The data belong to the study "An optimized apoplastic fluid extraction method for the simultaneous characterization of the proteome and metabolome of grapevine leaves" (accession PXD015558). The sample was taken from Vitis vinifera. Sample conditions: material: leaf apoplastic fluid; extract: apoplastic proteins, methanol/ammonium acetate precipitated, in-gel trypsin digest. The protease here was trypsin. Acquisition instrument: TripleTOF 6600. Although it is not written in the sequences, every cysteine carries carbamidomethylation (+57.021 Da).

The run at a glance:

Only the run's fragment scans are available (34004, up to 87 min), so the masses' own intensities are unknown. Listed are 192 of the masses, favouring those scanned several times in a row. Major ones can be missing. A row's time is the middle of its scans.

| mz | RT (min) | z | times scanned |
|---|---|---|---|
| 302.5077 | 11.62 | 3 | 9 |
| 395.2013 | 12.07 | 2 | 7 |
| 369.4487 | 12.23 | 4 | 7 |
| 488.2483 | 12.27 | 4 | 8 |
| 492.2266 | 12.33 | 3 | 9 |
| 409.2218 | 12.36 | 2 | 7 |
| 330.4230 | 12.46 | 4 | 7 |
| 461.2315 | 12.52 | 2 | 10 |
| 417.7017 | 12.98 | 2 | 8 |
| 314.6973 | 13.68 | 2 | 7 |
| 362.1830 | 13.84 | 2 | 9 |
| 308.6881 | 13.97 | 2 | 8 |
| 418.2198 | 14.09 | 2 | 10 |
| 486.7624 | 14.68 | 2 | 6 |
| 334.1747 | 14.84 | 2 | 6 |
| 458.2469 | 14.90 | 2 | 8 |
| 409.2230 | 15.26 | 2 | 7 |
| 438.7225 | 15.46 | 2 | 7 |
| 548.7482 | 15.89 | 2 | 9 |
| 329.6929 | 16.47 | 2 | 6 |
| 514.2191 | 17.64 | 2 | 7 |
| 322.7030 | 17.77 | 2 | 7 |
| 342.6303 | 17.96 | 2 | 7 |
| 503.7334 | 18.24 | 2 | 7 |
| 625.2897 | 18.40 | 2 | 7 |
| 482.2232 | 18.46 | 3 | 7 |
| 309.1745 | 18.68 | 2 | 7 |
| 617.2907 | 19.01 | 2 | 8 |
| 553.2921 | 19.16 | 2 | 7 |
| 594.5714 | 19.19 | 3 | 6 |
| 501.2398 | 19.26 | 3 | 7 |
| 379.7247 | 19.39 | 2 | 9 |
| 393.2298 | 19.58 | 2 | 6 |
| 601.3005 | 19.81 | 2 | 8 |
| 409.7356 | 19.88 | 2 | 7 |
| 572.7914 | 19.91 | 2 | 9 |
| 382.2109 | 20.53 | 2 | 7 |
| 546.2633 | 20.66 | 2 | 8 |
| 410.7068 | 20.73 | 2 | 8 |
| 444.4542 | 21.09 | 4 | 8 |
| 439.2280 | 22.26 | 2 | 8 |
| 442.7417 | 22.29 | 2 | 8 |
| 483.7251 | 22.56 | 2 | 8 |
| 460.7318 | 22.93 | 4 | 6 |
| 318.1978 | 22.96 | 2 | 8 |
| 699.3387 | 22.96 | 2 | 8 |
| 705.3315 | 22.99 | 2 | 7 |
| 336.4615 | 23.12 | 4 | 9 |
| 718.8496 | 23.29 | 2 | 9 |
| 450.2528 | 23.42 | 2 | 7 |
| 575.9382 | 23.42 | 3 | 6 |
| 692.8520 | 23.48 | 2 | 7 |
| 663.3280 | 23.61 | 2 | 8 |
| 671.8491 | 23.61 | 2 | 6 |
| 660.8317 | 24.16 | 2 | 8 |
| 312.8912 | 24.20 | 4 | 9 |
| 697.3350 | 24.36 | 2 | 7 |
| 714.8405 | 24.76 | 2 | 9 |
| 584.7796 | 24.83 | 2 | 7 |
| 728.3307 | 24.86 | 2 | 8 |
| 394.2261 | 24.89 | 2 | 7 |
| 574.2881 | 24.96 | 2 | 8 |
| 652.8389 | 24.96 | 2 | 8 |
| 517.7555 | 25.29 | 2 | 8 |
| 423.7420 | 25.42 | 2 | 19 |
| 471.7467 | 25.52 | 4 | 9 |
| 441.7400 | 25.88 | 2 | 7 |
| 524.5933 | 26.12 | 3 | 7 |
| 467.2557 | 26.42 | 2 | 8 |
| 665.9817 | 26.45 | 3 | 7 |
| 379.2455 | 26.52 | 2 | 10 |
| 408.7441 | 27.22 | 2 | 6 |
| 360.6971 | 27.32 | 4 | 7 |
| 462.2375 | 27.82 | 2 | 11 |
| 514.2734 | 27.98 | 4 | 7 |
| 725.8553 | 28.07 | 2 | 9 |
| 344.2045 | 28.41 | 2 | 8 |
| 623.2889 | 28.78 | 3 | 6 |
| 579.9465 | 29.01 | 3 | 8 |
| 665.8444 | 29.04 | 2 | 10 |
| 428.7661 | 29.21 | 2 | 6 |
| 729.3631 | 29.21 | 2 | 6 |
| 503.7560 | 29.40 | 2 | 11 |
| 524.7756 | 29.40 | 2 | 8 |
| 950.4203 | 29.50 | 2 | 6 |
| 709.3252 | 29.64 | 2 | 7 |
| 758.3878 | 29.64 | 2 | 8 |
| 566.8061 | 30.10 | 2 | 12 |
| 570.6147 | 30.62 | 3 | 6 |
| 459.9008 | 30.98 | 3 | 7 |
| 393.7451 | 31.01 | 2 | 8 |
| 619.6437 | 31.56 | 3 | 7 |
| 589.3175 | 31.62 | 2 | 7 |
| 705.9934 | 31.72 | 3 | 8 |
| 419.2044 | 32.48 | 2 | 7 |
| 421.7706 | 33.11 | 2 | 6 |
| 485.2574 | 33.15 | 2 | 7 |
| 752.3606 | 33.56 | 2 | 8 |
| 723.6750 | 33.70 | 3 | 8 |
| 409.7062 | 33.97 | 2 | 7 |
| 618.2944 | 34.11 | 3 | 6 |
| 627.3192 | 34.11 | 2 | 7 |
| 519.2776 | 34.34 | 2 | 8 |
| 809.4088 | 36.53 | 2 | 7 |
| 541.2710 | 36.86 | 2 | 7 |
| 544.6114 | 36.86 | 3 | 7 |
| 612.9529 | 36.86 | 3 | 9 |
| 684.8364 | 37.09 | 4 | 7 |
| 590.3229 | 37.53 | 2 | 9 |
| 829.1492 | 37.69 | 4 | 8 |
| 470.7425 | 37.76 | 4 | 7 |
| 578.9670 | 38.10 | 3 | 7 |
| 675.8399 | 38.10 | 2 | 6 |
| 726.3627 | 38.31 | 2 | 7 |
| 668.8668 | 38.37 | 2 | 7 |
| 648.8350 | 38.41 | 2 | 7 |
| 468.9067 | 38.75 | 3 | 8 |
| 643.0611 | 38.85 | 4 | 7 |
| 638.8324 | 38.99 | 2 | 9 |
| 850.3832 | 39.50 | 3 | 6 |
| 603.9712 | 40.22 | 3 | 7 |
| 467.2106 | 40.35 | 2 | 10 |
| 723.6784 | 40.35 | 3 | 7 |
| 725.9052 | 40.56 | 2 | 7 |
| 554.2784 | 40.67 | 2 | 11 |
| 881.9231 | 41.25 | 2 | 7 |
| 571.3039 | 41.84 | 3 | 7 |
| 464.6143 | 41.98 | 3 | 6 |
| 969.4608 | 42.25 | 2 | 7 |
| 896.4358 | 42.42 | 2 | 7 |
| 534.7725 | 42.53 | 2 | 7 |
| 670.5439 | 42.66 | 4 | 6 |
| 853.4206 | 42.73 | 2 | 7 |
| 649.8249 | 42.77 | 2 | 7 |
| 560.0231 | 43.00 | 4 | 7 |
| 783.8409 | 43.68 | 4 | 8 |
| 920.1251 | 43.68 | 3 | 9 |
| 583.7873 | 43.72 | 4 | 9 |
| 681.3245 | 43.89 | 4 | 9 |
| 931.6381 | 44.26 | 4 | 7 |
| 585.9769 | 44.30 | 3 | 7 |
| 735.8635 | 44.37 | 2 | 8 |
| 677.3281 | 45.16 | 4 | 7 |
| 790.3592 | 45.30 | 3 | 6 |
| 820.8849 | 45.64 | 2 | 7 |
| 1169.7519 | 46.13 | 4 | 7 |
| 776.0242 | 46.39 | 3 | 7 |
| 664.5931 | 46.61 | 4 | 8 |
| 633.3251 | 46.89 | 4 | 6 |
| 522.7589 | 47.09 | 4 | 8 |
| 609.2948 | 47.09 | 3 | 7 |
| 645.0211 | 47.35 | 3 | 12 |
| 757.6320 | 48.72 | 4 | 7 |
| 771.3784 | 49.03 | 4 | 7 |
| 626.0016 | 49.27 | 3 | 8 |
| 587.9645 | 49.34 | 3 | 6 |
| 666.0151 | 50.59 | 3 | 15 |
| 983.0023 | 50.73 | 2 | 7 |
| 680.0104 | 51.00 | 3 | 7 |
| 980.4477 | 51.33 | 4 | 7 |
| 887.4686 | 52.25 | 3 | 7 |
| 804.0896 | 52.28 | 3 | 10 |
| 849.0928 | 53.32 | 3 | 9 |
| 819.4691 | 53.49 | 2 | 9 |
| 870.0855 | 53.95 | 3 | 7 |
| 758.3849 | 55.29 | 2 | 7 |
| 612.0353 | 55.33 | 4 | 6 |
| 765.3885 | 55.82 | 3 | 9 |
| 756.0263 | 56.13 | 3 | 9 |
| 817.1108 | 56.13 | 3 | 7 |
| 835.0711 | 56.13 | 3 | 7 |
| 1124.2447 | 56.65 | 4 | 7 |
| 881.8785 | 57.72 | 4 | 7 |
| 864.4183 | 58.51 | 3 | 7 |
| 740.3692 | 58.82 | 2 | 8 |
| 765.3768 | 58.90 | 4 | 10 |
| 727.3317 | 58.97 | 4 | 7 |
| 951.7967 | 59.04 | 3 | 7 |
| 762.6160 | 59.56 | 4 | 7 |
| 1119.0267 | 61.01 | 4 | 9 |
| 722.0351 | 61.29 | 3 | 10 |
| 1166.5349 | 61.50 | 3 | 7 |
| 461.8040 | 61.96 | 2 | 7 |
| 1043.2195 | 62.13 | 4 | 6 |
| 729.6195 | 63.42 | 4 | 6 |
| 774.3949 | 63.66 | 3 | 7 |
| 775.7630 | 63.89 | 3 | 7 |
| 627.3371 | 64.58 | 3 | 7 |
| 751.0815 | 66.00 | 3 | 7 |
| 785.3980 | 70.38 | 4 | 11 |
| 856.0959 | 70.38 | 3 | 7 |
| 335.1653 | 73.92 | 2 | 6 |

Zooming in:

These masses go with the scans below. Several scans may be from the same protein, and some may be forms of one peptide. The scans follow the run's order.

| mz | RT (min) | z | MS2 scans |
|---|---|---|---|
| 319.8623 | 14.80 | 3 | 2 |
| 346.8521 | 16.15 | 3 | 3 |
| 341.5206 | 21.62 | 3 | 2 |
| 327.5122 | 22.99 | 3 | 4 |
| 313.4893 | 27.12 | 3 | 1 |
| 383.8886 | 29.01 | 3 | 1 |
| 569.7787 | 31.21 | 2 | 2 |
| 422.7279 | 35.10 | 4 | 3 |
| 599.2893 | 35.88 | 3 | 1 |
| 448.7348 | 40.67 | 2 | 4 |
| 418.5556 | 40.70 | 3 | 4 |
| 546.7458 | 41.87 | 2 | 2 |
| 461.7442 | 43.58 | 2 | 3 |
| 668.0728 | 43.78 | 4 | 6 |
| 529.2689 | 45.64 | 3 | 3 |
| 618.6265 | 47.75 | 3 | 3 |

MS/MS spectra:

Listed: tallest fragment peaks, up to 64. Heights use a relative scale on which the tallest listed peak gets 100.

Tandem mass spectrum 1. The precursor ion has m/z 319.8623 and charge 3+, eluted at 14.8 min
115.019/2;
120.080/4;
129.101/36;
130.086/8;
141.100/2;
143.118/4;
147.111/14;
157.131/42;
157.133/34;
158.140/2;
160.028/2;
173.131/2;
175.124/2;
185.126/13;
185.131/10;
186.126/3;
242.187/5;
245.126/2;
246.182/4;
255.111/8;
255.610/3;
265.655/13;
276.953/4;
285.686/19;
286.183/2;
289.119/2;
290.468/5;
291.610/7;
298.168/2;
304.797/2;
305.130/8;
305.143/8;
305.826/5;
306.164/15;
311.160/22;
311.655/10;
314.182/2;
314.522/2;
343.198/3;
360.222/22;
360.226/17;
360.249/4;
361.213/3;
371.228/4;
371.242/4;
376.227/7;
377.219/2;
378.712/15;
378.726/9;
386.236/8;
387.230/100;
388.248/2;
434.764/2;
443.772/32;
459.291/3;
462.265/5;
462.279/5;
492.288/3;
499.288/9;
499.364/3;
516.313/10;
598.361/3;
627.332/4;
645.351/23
Ranked matches: {"AIKEGVNVK": "secure, 99%"}
Peak annotations: 147.11 -> y1, 246.18 -> y2, 360.23 -> y3, 459.29 -> y4, 516.31 -> y5, 645.35 -> y6, 387.23 -> y7 2+, 443.77 -> y8 2+, 185.13 -> b2, 499.29 -> b5, 598.36 -> b6, 129.10 -> y1-H2O, 130.09 -> y1-NH3, 343.20 -> y3-NH3, 627.33 -> y6-H2O, 378.71 -> y7-NH3 2+, 434.76 -> y8-H2O 2+, 157.13 -> a2, 314.18 -> precursor-NH3 3+, 242.19 -> internal IK, 371.23 -> internal IKE, 314.52 -> precursor-NH3 3+ isotope

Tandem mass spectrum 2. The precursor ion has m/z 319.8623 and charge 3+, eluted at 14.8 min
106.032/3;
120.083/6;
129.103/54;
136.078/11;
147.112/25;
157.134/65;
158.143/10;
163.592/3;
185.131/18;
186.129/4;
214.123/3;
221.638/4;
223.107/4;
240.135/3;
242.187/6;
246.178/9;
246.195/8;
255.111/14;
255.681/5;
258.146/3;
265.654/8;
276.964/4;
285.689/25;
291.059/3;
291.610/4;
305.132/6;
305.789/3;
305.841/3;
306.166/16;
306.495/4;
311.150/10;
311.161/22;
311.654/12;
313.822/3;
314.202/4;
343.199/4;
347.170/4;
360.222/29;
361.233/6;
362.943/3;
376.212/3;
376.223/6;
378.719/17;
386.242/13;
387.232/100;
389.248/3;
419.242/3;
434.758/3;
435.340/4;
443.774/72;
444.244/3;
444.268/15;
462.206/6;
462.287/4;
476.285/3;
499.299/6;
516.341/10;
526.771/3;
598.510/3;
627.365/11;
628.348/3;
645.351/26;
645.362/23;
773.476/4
The same precursor as scan 1 and at about the same time. Shared peaks include that scan's b2, b5, y1, y2, y3, y6, y7 2+ and y8 2+.
Ranked matches: {"AIKEGVNVK": "secure, 99%"}
Peak annotations: 147.11 -> y1, 246.18 -> y2, 360.22 -> y3, 645.35 -> y6, 773.48 -> y7, 387.23 -> y7 2+, 443.77 -> y8 2+, 185.13 -> b2, 221.64 -> b4 2+, 499.30 -> b5, 129.10 -> y1-H2O, 343.20 -> y3-NH3, 627.37 -> y6-H2O, 628.35 -> y6-NH3, 378.72 -> y7-NH3 2+, 434.76 -> y8-H2O 2+, 157.13 -> a2, 186.13 -> internal VN-CO, 214.12 -> internal VN, 240.14 -> internal KE-H2O, 242.19 -> internal IK, 258.15 -> internal KE, 444.27 -> y8 2+ isotope

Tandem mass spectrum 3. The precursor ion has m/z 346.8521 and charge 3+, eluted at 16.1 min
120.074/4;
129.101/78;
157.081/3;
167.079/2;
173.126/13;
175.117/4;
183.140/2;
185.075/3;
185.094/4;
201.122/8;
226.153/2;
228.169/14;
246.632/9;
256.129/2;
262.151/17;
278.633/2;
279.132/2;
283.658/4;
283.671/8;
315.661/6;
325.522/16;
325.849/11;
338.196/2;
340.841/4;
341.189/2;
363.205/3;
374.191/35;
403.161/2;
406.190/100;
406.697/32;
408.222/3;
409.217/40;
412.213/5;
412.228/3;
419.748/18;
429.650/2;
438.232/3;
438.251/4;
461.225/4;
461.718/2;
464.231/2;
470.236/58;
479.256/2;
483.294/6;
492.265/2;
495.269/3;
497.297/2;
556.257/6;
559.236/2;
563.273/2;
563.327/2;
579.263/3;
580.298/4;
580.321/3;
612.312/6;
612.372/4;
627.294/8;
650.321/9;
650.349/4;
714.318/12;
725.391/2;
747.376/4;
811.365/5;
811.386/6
Ranked matches: {"VKPSAM[+15.9949]FSR": "secure, 99%"}
Peak annotations: 175.12 -> y1, 262.15 -> y2, 409.22 -> y3, 556.26 -> y4, 278.63 -> y4 2+, 627.29 -> y5, 714.32 -> y6, 811.39 -> y7, 406.19 -> y7 2+, 470.24 -> y8 2+, 228.17 -> b2, 483.29 -> b5, 315.66 -> b6 2+, 246.63 -> y4-CH4SO 2+, 650.32 -> y6-CH4SO, 747.38 -> y7-CH4SO, 374.19 -> y7-CH4SO 2+, 438.23 -> y8-CH4SO 2+, 461.23 -> y8-H2O 2+, 461.72 -> y8-NH3 2+, 612.31 -> b6-H2O, 325.52 -> precursor-CH4SO 3+, 340.84 -> precursor-H2O 3+, 341.19 -> precursor-NH3 3+, 167.08 -> internal PS-H2O, 185.09 -> internal PS, 226.15 -> internal KP, 256.13 -> internal PSA, 403.16 -> internal PSAM[+15.9949], 406.70 -> y7 2+ isotope

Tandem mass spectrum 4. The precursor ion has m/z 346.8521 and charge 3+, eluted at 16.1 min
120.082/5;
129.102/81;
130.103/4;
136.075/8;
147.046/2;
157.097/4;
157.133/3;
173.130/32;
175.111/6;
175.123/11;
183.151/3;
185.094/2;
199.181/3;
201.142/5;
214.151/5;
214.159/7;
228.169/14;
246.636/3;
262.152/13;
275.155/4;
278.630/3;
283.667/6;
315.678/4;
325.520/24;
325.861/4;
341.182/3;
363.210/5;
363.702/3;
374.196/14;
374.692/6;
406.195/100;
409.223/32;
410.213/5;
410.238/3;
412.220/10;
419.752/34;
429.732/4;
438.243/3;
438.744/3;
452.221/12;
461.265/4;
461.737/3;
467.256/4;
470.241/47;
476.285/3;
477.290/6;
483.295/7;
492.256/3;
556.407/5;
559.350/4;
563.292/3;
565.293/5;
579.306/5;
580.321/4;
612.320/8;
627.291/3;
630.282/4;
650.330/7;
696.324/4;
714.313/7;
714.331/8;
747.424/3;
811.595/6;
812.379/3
Same precursor as scan 3 and at about the same time. The peaks in common include scan 3's y1, y2, y3, y4 2+, y5, y6, y7 2+ and y8 2+.
Ranked matches: {"VKPSAM[+15.9949]FSR": "secure, 99%"}
Peak annotations: 175.12 -> y1, 262.15 -> y2, 409.22 -> y3, 278.63 -> y4 2+, 627.29 -> y5, 714.33 -> y6, 406.20 -> y7 2+, 470.24 -> y8 2+, 228.17 -> b2, 483.30 -> b5, 315.68 -> b6 2+, 492.26 -> y4-CH4SO, 246.64 -> y4-CH4SO 2+, 563.29 -> y5-CH4SO, 650.33 -> y6-CH4SO, 696.32 -> y6-H2O, 374.20 -> y7-CH4SO 2+, 438.24 -> y8-CH4SO 2+, 461.74 -> y8-NH3 2+, 612.32 -> b6-H2O, 325.52 -> precursor-CH4SO 3+, 341.18 -> precursor-NH3 3+, 157.10 -> internal PS-CO, 185.09 -> internal PS, 120.08 -> F immonium, 325.86 -> precursor-CH4SO 3+ isotope, 374.69 -> y7-CH4SO 2+ isotope, 438.74 -> y8-CH4SO 2+ isotope

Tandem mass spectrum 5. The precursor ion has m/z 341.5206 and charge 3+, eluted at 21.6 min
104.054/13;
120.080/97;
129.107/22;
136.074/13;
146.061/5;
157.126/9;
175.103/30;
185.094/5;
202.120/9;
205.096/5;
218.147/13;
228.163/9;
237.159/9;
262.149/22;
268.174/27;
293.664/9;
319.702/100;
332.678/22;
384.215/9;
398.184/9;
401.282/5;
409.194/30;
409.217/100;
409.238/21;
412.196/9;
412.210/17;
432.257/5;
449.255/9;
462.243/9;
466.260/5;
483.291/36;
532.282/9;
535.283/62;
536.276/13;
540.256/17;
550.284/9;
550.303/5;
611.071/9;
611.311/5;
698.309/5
Compared with scan 3, the neutral mass is about 15.99 Da lighter. The peaks in common include scan 3's b2, b5, y2 and y3. Shifted by that mass, divided by the ion's charge: that scan's y4 to 540.26, y5 to 611.31, y6 to 698.31, y7 2+ to 398.18, y8 2+ to 462.24.
Ranked matches: {"VKPSAMFSR": "secure, 99%"}
Peak annotations: 262.15 -> y2, 409.22 -> y3, 540.26 -> y4, 611.31 -> y5, 698.31 -> y6, 398.18 -> y7 2+, 462.24 -> y8 2+, 228.16 -> b2, 483.29 -> b5, 466.26 -> b5-NH3, 384.22 -> internal KPSA, 104.05 -> M immonium, 120.08 -> F immonium

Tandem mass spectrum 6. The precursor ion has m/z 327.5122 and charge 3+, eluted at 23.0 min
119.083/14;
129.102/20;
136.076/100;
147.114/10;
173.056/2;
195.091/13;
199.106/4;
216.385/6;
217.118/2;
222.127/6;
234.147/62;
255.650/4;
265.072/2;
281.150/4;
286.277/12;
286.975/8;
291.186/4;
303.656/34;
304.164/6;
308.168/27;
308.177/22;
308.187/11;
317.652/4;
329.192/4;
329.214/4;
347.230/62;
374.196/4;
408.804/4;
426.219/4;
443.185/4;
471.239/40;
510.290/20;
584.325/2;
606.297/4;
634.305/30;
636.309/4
Ranked matches: {"GHLYYLSK": "secure, 99%"}
Peak annotations: 147.11 -> y1, 234.15 -> y2, 347.23 -> y3, 510.29 -> y4, 255.65 -> y4 2+, 195.09 -> b2, 308.17 -> b3, 471.24 -> b4, 634.31 -> b5, 317.65 -> b5 2+, 374.20 -> b6 2+, 129.10 -> y1-H2O, 217.12 -> y2-NH3, 329.21 -> y3-H2O, 606.30 -> a5, 136.08 -> Y immonium

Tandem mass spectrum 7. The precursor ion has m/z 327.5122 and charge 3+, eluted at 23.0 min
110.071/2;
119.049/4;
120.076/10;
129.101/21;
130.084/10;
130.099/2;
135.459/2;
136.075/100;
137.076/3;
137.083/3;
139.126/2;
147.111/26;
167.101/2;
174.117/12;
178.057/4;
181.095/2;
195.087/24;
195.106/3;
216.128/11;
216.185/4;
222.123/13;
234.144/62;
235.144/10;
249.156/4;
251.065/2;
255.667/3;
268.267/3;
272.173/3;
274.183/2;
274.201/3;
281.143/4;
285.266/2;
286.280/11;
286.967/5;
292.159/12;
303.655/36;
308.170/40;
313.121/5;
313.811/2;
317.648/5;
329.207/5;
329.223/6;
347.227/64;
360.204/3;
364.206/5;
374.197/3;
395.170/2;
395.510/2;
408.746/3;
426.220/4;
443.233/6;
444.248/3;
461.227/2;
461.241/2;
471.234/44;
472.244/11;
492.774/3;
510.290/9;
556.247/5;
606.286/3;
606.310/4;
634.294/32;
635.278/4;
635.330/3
The same precursor as scan 6 and at about the same time. The peaks in common include scan 6's b4, b5, b5 2+, b6 2+, y1, y2, y3 and y4.
Ranked matches: {"GHLYYLSK": "secure, 99%"}
Peak annotations: 147.11 -> y1, 234.14 -> y2, 347.23 -> y3, 174.12 -> y3 2+, 510.29 -> y4, 195.09 -> b2, 308.17 -> b3, 471.23 -> b4, 634.29 -> b5, 317.65 -> b5 2+, 374.20 -> b6 2+, 129.10 -> y1-H2O, 130.08 -> y1-NH3, 443.23 -> a4, 110.07 -> H immonium, 136.08 -> Y immonium, 137.08 -> Y immonium isotope, 235.14 -> y2 isotope, 472.24 -> b4 isotope

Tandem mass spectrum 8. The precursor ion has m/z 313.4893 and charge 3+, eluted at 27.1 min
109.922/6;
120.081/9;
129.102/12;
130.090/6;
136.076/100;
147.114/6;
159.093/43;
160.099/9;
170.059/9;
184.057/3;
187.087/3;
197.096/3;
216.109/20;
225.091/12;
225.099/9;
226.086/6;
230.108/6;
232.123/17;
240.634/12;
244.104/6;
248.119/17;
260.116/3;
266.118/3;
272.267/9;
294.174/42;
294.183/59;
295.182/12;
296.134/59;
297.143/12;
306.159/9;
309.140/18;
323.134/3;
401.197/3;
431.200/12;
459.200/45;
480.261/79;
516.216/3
Ranked matches: {"HSAYWFK": "secure, 99%"}
Peak annotations: 147.11 -> y1, 294.18 -> y2, 480.26 -> y3, 240.63 -> y3 2+, 401.20 -> y6 2+, 225.10 -> b2, 296.13 -> b3, 459.20 -> b4, 230.11 -> b4 2+, 323.13 -> b5 2+, 129.10 -> y1-H2O, 130.09 -> y1-NH3, 232.12 -> y3-NH3 2+, 431.20 -> a4, 120.08 -> F immonium, 136.08 -> Y immonium, 159.09 -> W immonium, 160.10 -> W immonium isotope, 295.18 -> y2 isotope, 297.14 -> b3 isotope

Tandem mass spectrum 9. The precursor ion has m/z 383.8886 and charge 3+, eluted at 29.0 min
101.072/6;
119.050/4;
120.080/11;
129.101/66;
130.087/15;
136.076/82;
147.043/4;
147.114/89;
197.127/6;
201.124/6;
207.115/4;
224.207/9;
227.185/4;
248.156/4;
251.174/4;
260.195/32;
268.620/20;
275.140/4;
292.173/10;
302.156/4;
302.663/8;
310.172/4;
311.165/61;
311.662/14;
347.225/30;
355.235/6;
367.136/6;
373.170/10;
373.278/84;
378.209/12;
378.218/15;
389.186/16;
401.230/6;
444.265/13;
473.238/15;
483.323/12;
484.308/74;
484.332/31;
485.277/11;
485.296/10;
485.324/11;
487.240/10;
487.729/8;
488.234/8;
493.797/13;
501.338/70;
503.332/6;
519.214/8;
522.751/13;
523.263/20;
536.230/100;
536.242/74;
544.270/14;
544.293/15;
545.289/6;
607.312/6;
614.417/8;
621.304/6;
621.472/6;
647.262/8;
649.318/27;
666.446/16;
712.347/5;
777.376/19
Ranked matches: {"YKEDIQLLK": "secure, 99%"}
Peak annotations: 147.11 -> y1, 260.20 -> y2, 373.28 -> y3, 501.34 -> y4, 251.17 -> y4 2+, 614.42 -> y5, 493.80 -> y8 2+, 292.17 -> b2, 536.23 -> b4, 268.62 -> b4 2+, 649.32 -> b5, 777.38 -> b6, 389.19 -> b6 2+, 129.10 -> y1-H2O, 130.09 -> y1-NH3, 483.32 -> y4-H2O, 484.31 -> y4-NH3, 485.28 -> y8-NH3 2+, 275.14 -> b2-NH3, 519.21 -> b4-NH3, 378.21 -> precursor-NH3 3+, 355.24 -> internal IQL, 373.17 -> internal KED, 101.07 -> Q immonium, 136.08 -> Y immonium

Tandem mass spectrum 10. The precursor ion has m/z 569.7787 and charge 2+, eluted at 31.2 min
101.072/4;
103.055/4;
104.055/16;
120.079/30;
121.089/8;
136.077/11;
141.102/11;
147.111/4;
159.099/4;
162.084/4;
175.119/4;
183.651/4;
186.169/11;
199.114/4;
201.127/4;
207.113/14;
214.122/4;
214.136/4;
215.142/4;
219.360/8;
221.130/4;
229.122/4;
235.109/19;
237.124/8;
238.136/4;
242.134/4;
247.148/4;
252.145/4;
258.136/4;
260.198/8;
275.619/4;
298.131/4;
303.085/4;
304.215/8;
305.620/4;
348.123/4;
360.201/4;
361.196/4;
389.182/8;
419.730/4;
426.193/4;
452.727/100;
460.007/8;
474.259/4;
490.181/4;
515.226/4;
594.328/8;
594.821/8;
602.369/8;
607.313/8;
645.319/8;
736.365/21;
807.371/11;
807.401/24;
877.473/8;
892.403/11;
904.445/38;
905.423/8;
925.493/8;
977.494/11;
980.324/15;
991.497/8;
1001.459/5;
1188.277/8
Ranked matches: {"FSPAESEMLK": "probable, 95%"}
Peak annotations: 147.11 -> y1, 260.20 -> y2, 607.31 -> y5, 736.37 -> y6, 807.40 -> y7, 904.45 -> y8, 452.73 -> y8 2+, 991.50 -> y9, 235.11 -> b2, 207.11 -> a2, 348.12 -> internal SEM, 104.06 -> M immonium, 120.08 -> F immonium

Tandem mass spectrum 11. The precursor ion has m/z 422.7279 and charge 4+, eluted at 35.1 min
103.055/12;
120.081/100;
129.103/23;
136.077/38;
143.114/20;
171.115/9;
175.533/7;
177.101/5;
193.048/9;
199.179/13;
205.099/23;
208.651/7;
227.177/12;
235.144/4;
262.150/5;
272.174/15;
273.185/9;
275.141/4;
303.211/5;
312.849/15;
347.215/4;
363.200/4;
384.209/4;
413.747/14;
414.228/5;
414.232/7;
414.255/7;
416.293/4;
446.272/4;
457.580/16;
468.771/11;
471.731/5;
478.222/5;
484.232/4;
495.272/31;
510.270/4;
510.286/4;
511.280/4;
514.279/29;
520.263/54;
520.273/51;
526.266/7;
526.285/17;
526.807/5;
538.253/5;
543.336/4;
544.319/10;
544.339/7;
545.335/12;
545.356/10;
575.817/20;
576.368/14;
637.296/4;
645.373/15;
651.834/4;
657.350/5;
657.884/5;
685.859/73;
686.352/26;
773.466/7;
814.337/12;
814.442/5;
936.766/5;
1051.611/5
Ranked matches: {"FGLGYVDYKNDLKR": "secure, 99%"}
Peak annotations: 303.21 -> y2, 416.29 -> y3, 208.65 -> y3 2+, 645.37 -> y5, 773.47 -> y6, 468.77 -> y7 2+, 312.85 -> y7 3+, 526.29 -> y8 2+, 575.82 -> y9 2+, 384.21 -> y9 3+, 657.35 -> y10 2+, 685.86 -> y11 2+, 457.58 -> y11 3+, 495.27 -> y12 3+, 514.28 -> y13 3+, 205.10 -> b2, 520.26 -> b5-H2O, 177.10 -> a2, 171.12 -> internal GL, 120.08 -> F immonium, 136.08 -> Y immonium, 686.35 -> y11 2+ isotope

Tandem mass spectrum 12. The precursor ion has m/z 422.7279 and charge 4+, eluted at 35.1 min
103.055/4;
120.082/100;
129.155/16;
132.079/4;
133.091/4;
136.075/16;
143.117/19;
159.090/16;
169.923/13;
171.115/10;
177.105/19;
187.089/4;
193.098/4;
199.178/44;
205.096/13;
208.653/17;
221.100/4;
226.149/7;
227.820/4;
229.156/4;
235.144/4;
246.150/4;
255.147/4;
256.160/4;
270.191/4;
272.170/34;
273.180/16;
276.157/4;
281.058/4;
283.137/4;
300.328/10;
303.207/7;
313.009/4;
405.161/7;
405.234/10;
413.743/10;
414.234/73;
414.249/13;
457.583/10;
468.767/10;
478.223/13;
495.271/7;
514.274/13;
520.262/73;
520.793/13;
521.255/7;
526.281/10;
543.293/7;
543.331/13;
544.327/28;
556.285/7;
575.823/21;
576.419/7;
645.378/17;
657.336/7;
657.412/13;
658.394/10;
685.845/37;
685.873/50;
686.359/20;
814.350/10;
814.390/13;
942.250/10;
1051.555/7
Same precursor as scan 11 and at about the same time. Shared peaks include scan 11's y7 2+, y8 2+, y9 2+, y10 2+, y11 2+, y11 3+, y12 3+ and y13 3+.
Ranked matches: {"FGLGYVDYKNDLKR": "secure, 99%"}
Peak annotations: 303.21 -> y2, 208.65 -> y3 2+, 645.38 -> y5, 468.77 -> y7 2+, 1051.56 -> y8, 526.28 -> y8 2+, 575.82 -> y9 2+, 657.34 -> y10 2+, 685.85 -> y11 2+, 457.58 -> y11 3+, 495.27 -> y12 3+, 514.27 -> y13 3+, 205.10 -> b2, 187.09 -> b2-H2O, 520.26 -> b5-H2O, 177.11 -> a2, 143.12 -> internal GL-CO, 171.12 -> internal GL, 120.08 -> F immonium, 136.08 -> Y immonium

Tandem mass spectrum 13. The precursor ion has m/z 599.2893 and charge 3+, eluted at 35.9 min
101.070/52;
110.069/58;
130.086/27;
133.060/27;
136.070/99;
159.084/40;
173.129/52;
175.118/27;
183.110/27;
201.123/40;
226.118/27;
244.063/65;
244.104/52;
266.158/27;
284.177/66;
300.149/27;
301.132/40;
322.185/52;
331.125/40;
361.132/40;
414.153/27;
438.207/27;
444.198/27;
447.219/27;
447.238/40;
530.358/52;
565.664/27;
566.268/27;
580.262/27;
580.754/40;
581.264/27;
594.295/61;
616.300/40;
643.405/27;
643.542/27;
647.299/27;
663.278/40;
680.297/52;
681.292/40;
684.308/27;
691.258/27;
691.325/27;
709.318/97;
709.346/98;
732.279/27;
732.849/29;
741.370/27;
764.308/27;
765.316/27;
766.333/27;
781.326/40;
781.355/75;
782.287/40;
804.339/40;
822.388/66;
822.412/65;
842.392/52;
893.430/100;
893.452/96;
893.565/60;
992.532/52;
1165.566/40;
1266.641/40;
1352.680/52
Ranked matches: {"ISDQSTGDVAIDFYHK": "secure, 99%"}
Peak annotations: 284.18 -> y2, 447.24 -> y3, 594.30 -> y4, 709.32 -> y5, 822.41 -> y6, 893.45 -> y7, 992.53 -> y8, 1352.68 -> y12, 201.12 -> b2, 444.20 -> b4, 804.34 -> b8, 130.09 -> y1-NH3, 266.16 -> y2-H2O, 691.33 -> y5-H2O, 438.21 -> y7-H2O 2+, 183.11 -> b2-H2O, 173.13 -> a2, 331.13 -> internal SDQ, 361.13 -> internal STGD, 447.22 -> internal AIDF, 101.07 -> Q immonium, 110.07 -> H immonium

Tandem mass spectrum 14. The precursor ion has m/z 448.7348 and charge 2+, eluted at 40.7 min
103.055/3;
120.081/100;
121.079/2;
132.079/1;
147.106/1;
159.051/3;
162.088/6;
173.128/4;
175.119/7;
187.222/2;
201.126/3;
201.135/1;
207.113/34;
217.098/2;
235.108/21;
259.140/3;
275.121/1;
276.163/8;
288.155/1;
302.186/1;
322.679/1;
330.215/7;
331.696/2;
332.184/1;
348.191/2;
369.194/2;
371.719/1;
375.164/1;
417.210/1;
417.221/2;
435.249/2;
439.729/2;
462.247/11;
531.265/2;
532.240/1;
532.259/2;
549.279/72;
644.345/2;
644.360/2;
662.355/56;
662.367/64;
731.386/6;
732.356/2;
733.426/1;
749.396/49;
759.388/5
Ranked matches: {"FSISWTR": "probable, 95%"}
Peak annotations: 175.12 -> y1, 276.16 -> y2, 462.25 -> y3, 549.28 -> y4, 662.37 -> y5, 749.40 -> y6, 235.11 -> b2, 348.19 -> b3, 259.14 -> y2-NH3, 531.27 -> y4-H2O, 532.26 -> y4-NH3, 644.35 -> y5-H2O, 322.68 -> y5-H2O 2+, 731.39 -> y6-H2O, 732.36 -> y6-NH3, 217.10 -> b2-H2O, 417.21 -> b4-H2O, 207.11 -> a2, 439.73 -> precursor-H2O 2+, 173.13 -> internal SI-CO, 201.13 -> internal SI, 288.16 -> internal SIS, 375.16 -> internal SWT, 120.08 -> F immonium

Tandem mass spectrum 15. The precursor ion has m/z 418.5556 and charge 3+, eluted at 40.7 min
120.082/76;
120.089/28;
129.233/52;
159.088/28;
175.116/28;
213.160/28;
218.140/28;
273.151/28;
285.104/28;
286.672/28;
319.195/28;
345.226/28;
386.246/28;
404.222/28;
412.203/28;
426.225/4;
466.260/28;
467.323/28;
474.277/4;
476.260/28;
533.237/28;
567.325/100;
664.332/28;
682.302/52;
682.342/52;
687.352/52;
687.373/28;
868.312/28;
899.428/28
Ranked matches: {"GKSIWDTFTAK": "secure, 99%"}
Peak annotations: 319.20 -> y3, 466.26 -> y4, 567.33 -> y5, 682.34 -> y6, 273.15 -> b3, 386.25 -> b4, 286.67 -> b5 2+, 687.35 -> b6, 664.33 -> y6-H2O, 120.08 -> F immonium

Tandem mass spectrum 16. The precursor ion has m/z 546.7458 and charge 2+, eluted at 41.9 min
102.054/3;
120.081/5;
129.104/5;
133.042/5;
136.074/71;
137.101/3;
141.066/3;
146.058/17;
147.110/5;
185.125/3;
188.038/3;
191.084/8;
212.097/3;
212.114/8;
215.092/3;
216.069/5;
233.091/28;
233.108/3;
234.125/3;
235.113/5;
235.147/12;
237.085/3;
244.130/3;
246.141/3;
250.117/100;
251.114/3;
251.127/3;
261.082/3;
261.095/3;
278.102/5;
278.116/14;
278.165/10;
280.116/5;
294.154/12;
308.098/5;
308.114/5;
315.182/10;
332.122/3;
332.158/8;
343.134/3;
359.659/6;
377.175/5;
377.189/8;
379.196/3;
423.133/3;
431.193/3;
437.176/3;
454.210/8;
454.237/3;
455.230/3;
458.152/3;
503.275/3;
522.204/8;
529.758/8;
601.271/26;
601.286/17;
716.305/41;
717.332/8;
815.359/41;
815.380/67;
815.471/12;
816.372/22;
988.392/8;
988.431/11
Ranked matches: {"NYVDFCFK": "secure, 99%"}
Peak annotations: 147.11 -> y1, 454.21 -> y3, 601.29 -> y4, 716.31 -> y5, 815.38 -> y6, 278.12 -> b2, 377.18 -> b3, 129.10 -> y1-H2O, 437.18 -> y3-NH3, 261.08 -> b2-NH3, 250.12 -> a2, 423.13 -> internal DFC, 522.20 -> internal VDFC, 120.08 -> F immonium, 133.04 -> C(cam) immonium, 136.07 -> Y immonium, 816.37 -> y6 isotope

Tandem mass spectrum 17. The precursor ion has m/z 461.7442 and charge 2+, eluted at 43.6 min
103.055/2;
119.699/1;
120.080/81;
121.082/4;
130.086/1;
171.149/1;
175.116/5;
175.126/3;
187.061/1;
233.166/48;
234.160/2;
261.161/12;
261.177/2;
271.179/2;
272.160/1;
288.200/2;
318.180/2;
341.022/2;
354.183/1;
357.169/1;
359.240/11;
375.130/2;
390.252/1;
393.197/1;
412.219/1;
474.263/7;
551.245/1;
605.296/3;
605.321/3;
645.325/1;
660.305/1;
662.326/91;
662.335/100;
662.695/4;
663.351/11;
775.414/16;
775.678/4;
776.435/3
Ranked matches: {"FLGMDALR": "secure, 99%"}
Peak annotations: 175.12 -> y1, 288.20 -> y2, 359.24 -> y3, 474.26 -> y4, 605.30 -> y5, 662.33 -> y6, 775.41 -> y7, 261.16 -> b2, 318.18 -> b3, 271.18 -> y2-NH3, 645.33 -> y6-NH3, 233.17 -> a2, 375.13 -> internal GMDA, 120.08 -> F immonium, 121.08 -> F immonium isotope

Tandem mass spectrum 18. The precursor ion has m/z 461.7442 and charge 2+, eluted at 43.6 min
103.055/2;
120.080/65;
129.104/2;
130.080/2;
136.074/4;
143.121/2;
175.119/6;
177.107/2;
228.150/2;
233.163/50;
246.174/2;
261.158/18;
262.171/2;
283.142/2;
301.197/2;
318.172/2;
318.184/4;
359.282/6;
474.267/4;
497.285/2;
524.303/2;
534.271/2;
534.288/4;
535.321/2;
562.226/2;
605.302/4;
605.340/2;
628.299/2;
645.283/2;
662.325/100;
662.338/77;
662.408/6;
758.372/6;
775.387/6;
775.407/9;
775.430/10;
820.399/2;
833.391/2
Same precursor as scan 17 and at about the same time. Recurring here: that scan's b2, b3, y1, y4, y5, y6 and y7.
Ranked matches: {"FLGMDALR": "secure, 99%"}
Peak annotations: 175.12 -> y1, 474.27 -> y4, 605.30 -> y5, 662.33 -> y6, 775.41 -> y7, 261.16 -> b2, 318.18 -> b3, 758.37 -> y7-NH3, 233.16 -> a2, 120.08 -> F immonium

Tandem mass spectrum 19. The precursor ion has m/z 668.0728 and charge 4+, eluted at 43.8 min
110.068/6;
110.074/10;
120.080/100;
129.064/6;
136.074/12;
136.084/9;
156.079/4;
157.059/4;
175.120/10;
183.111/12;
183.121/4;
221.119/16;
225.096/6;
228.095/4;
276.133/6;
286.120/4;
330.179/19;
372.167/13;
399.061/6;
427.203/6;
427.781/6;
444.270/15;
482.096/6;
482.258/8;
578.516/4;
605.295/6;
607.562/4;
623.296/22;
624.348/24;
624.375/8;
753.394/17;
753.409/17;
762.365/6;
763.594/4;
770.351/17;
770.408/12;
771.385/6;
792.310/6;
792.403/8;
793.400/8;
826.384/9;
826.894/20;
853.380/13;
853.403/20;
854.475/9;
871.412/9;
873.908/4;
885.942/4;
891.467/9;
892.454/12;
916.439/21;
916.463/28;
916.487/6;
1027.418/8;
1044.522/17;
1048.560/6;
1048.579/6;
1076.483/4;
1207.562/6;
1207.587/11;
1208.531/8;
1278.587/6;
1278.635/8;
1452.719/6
Ranked matches: {"HSFPPGFTFGAASSAYQYEGAAHLR": "secure, 99%"}
Peak annotations: 175.12 -> y1, 624.35 -> y6, 753.39 -> y7, 916.46 -> y8, 1044.52 -> y9, 1207.59 -> y10, 1278.64 -> y11, 1452.72 -> y13, 762.37 -> y14 2+, 826.38 -> y16 2+, 225.10 -> b2, 372.17 -> b3, 623.30 -> b6, 770.35 -> b7, 871.41 -> b8, 605.30 -> b6-H2O, 853.40 -> b8-H2O, 427.20 -> b8-H2O 2+, 129.06 -> internal GA, 276.13 -> internal FGA, 110.07 -> H immonium, 120.08 -> F immonium, 136.07 -> Y immonium

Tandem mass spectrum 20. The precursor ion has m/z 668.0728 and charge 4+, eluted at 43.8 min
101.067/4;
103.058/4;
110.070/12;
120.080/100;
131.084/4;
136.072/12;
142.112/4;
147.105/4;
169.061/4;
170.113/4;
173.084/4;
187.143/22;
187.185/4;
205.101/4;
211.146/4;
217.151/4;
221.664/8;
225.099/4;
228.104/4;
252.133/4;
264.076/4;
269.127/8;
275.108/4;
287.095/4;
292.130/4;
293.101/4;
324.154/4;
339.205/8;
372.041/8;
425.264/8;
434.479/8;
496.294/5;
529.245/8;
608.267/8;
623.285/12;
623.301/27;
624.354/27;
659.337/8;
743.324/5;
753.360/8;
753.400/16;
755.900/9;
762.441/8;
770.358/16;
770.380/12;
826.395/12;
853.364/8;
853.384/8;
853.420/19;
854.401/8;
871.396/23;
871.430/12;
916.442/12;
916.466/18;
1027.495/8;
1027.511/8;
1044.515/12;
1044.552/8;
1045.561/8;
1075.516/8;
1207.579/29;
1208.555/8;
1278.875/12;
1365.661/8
The same precursor as scan 19 and at about the same time. The peaks in common include scan 19's b7, b8, y6, y7, y8, y9, y10 and y16 2+.
Ranked matches: {"HSFPPGFTFGAASSAYQYEGAAHLR": "secure, 99%"}
Peak annotations: 425.26 -> y3, 496.29 -> y4, 624.35 -> y6, 753.40 -> y7, 916.47 -> y8, 1044.52 -> y9, 1207.58 -> y10, 1365.66 -> y12, 826.40 -> y16 2+, 225.10 -> b2, 623.30 -> b6, 770.36 -> b7, 871.40 -> b8, 1075.52 -> b10, 1027.50 -> y9-NH3, 753.36 -> y14-H2O 2+, 853.38 -> b8-H2O, 529.25 -> b10-H2O 2+, 205.10 -> internal GF, 252.13 -> internal PPG, 292.13 -> internal YQ, 110.07 -> H immonium, 120.08 -> F immonium, 854.40 -> b8-H2O isotope

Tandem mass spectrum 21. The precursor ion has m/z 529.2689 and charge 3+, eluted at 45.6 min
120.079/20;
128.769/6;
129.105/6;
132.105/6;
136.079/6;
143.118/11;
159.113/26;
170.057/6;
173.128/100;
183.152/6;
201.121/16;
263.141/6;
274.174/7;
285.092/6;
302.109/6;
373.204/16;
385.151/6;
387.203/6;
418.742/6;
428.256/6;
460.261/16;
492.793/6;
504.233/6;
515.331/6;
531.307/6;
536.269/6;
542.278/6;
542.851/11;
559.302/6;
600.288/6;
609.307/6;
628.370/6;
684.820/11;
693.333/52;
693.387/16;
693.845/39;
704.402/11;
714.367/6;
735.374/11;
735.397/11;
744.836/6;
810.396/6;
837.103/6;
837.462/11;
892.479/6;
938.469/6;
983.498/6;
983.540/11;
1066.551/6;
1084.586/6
Ranked matches: {"SIWDTFTAKYPEK": "secure, 99%"}
Peak annotations: 373.20 -> y3, 536.27 -> y4, 735.40 -> y6, 983.54 -> y8, 1084.59 -> y9, 600.29 -> y10 2+, 693.33 -> y11 2+, 201.12 -> b2, 387.20 -> b3, 1066.55 -> y9-H2O, 684.82 -> y11-NH3 2+, 173.13 -> a2, 302.11 -> internal WD, 120.08 -> F immonium, 136.08 -> Y immonium, 693.85 -> y11 2+ isotope

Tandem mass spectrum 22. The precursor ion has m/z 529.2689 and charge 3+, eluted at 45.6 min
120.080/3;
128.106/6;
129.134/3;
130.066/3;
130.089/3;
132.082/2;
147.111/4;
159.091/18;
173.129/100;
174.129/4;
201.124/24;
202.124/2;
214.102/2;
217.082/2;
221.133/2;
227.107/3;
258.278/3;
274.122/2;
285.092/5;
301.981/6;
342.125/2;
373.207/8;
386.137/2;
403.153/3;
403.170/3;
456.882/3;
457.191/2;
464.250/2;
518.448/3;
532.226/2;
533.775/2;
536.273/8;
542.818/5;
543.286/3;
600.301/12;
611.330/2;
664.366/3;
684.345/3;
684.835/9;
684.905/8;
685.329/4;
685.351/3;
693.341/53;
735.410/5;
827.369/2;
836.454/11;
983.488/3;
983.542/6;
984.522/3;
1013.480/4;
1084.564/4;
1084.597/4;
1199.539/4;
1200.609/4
The same precursor as scan 21 and at about the same time. Recurring here: scan 21's b2, y3, y4, y6, y9, y10 2+ and y11 2+.
Ranked matches: {"SIWDTFTAKYPEK": "secure, 99%"}
Peak annotations: 147.11 -> y1, 373.21 -> y3, 536.27 -> y4, 664.37 -> y5, 735.41 -> y6, 836.45 -> y7, 1084.56 -> y9, 600.30 -> y10 2+, 693.34 -> y11 2+, 201.12 -> b2, 130.09 -> y1-NH3, 130.07 -> y2-NH3 2+, 533.78 -> y9-H2O 2+, 684.35 -> y11-H2O 2+, 684.84 -> y11-NH3 2+, 173.13 -> a2, 217.08 -> internal DT, 227.11 -> internal PE, 464.25 -> internal TAKY, 120.08 -> F immonium, 159.09 -> W immonium, 174.13 -> a2 isotope, 202.12 -> b2 isotope, 685.33 -> y11-NH3 2+ isotope

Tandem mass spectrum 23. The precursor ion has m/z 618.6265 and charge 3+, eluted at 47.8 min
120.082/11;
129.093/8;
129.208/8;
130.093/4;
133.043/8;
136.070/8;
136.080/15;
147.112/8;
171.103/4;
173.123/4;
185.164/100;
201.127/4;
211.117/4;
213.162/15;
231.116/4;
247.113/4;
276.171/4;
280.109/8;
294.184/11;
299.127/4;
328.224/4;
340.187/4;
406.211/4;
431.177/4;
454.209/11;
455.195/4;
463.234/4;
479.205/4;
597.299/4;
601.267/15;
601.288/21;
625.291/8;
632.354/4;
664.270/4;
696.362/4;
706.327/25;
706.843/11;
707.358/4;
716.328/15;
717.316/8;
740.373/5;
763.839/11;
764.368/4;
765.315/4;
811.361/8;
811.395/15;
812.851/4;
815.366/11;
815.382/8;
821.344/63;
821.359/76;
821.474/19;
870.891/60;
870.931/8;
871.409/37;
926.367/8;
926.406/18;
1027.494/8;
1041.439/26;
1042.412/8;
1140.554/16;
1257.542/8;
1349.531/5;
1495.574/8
Compared with scan 16, this peptide measures about 761.38 Da heavier. Shared peaks include scan 16's y1, y3, y4 and y6.
Ranked matches: {"IVDDYRNYVDFCFK": "secure, 99%"}
Peak annotations: 147.11 -> y1, 294.18 -> y2, 454.21 -> y3, 601.29 -> y4, 716.33 -> y5, 815.38 -> y6, 706.33 -> y10 2+, 763.84 -> y11 2+, 821.36 -> y12 2+, 870.89 -> y13 2+, 213.16 -> b2, 276.17 -> y2-H2O, 812.85 -> y12-NH3 2+, 185.16 -> a2, 120.08 -> F immonium, 133.04 -> C(cam) immonium

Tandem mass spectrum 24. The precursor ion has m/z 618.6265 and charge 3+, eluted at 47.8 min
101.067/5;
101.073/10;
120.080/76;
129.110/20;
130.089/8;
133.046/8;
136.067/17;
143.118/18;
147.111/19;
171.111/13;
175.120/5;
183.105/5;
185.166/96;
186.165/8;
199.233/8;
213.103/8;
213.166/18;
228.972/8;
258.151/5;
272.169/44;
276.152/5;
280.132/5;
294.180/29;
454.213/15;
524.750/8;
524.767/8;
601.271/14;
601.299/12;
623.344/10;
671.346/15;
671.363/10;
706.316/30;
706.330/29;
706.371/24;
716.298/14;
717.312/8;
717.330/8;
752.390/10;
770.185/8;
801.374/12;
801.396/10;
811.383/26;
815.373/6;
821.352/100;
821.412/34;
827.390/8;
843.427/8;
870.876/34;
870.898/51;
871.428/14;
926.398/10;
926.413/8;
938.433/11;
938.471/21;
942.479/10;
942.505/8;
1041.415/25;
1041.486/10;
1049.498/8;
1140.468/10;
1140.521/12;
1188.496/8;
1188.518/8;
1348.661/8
Same precursor as scan 23 and at about the same time. Shared peaks include that scan's b2, y1, y2, y3, y6, y10 2+, y12 2+ and y13 2+.
Ranked matches: {"IVDDYRNYVDFCFK": "secure, 99%"}
Peak annotations: 147.11 -> y1, 294.18 -> y2, 454.21 -> y3, 601.27 -> y4, 716.30 -> y5, 815.37 -> y6, 706.33 -> y10 2+, 821.35 -> y12 2+, 870.90 -> y13 2+, 213.17 -> b2, 130.09 -> y1-NH3, 185.17 -> a2, 120.08 -> F immonium, 129.11 -> R immonium, 133.05 -> C(cam) immonium, 717.31 -> y5 isotope

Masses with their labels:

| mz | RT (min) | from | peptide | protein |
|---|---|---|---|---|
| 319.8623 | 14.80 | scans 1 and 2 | AIKEGVNVK | Beta-glucosidase 13 (D7T2U5) |
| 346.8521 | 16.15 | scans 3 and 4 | VKPSAM[+15.9949]FSR | Beta-glucosidase 13 (D7T2U5) |
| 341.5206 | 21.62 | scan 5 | VKPSAMFSR | Beta-glucosidase 13 (D7T2U5) |
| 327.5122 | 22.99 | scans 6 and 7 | GHLYYLSK | Beta-glucosidase 13 (D7T2U5) |
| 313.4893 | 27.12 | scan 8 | HSAYWFK | Beta-glucosidase 13 (D7T2U5) |
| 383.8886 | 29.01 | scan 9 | YKEDIQLLK | Beta-glucosidase 13 (D7T2U5) |
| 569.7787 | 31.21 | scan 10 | FSPAESEMLK | Beta-glucosidase 13 (D7T2U5) |
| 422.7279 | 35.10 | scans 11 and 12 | FGLGYVDYKNDLKR | Beta-glucosidase 13 (D7T2U5) |
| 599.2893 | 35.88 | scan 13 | ISDQSTGDVAIDFYHK | Beta-glucosidase 13 (D7T2U5) |
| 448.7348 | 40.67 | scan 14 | FSISWTR | Beta-glucosidase 13 (D7T2U5) |
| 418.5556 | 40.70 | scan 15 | GKSIWDTFTAK | Beta-glucosidase 13 (D7T2U5) |
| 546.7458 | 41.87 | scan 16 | NYVDFCFK | Beta-glucosidase 13 (D7T2U5) |
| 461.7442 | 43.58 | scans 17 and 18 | FLGMDALR | Beta-glucosidase 13 (D7T2U5) |
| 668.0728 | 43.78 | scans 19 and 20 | HSFPPGFTFGAASSAYQYEGAAHLR | Beta-glucosidase 13 (D7T2U5) |
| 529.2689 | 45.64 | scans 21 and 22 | SIWDTFTAKYPEK | Beta-glucosidase 13 (D7T2U5) |
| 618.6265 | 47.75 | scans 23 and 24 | IVDDYRNYVDFCFK | Beta-glucosidase 13 (D7T2U5) |

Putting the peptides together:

- Scans 1, 2, 3, 4, 5, 6, 7, 8, 9, 10, 11, 12, 13, 14, 15, 16, 17, 18, 19, 20, 21, 22, 23 and 24: 15 peptides of Beta-glucosidase 13 (VIT_13s0064g01660, D7T2U5). These scans cover residues 24-112, 170-183, 319-328, 439-455, 476-489 and 493-499 of its 504 residues.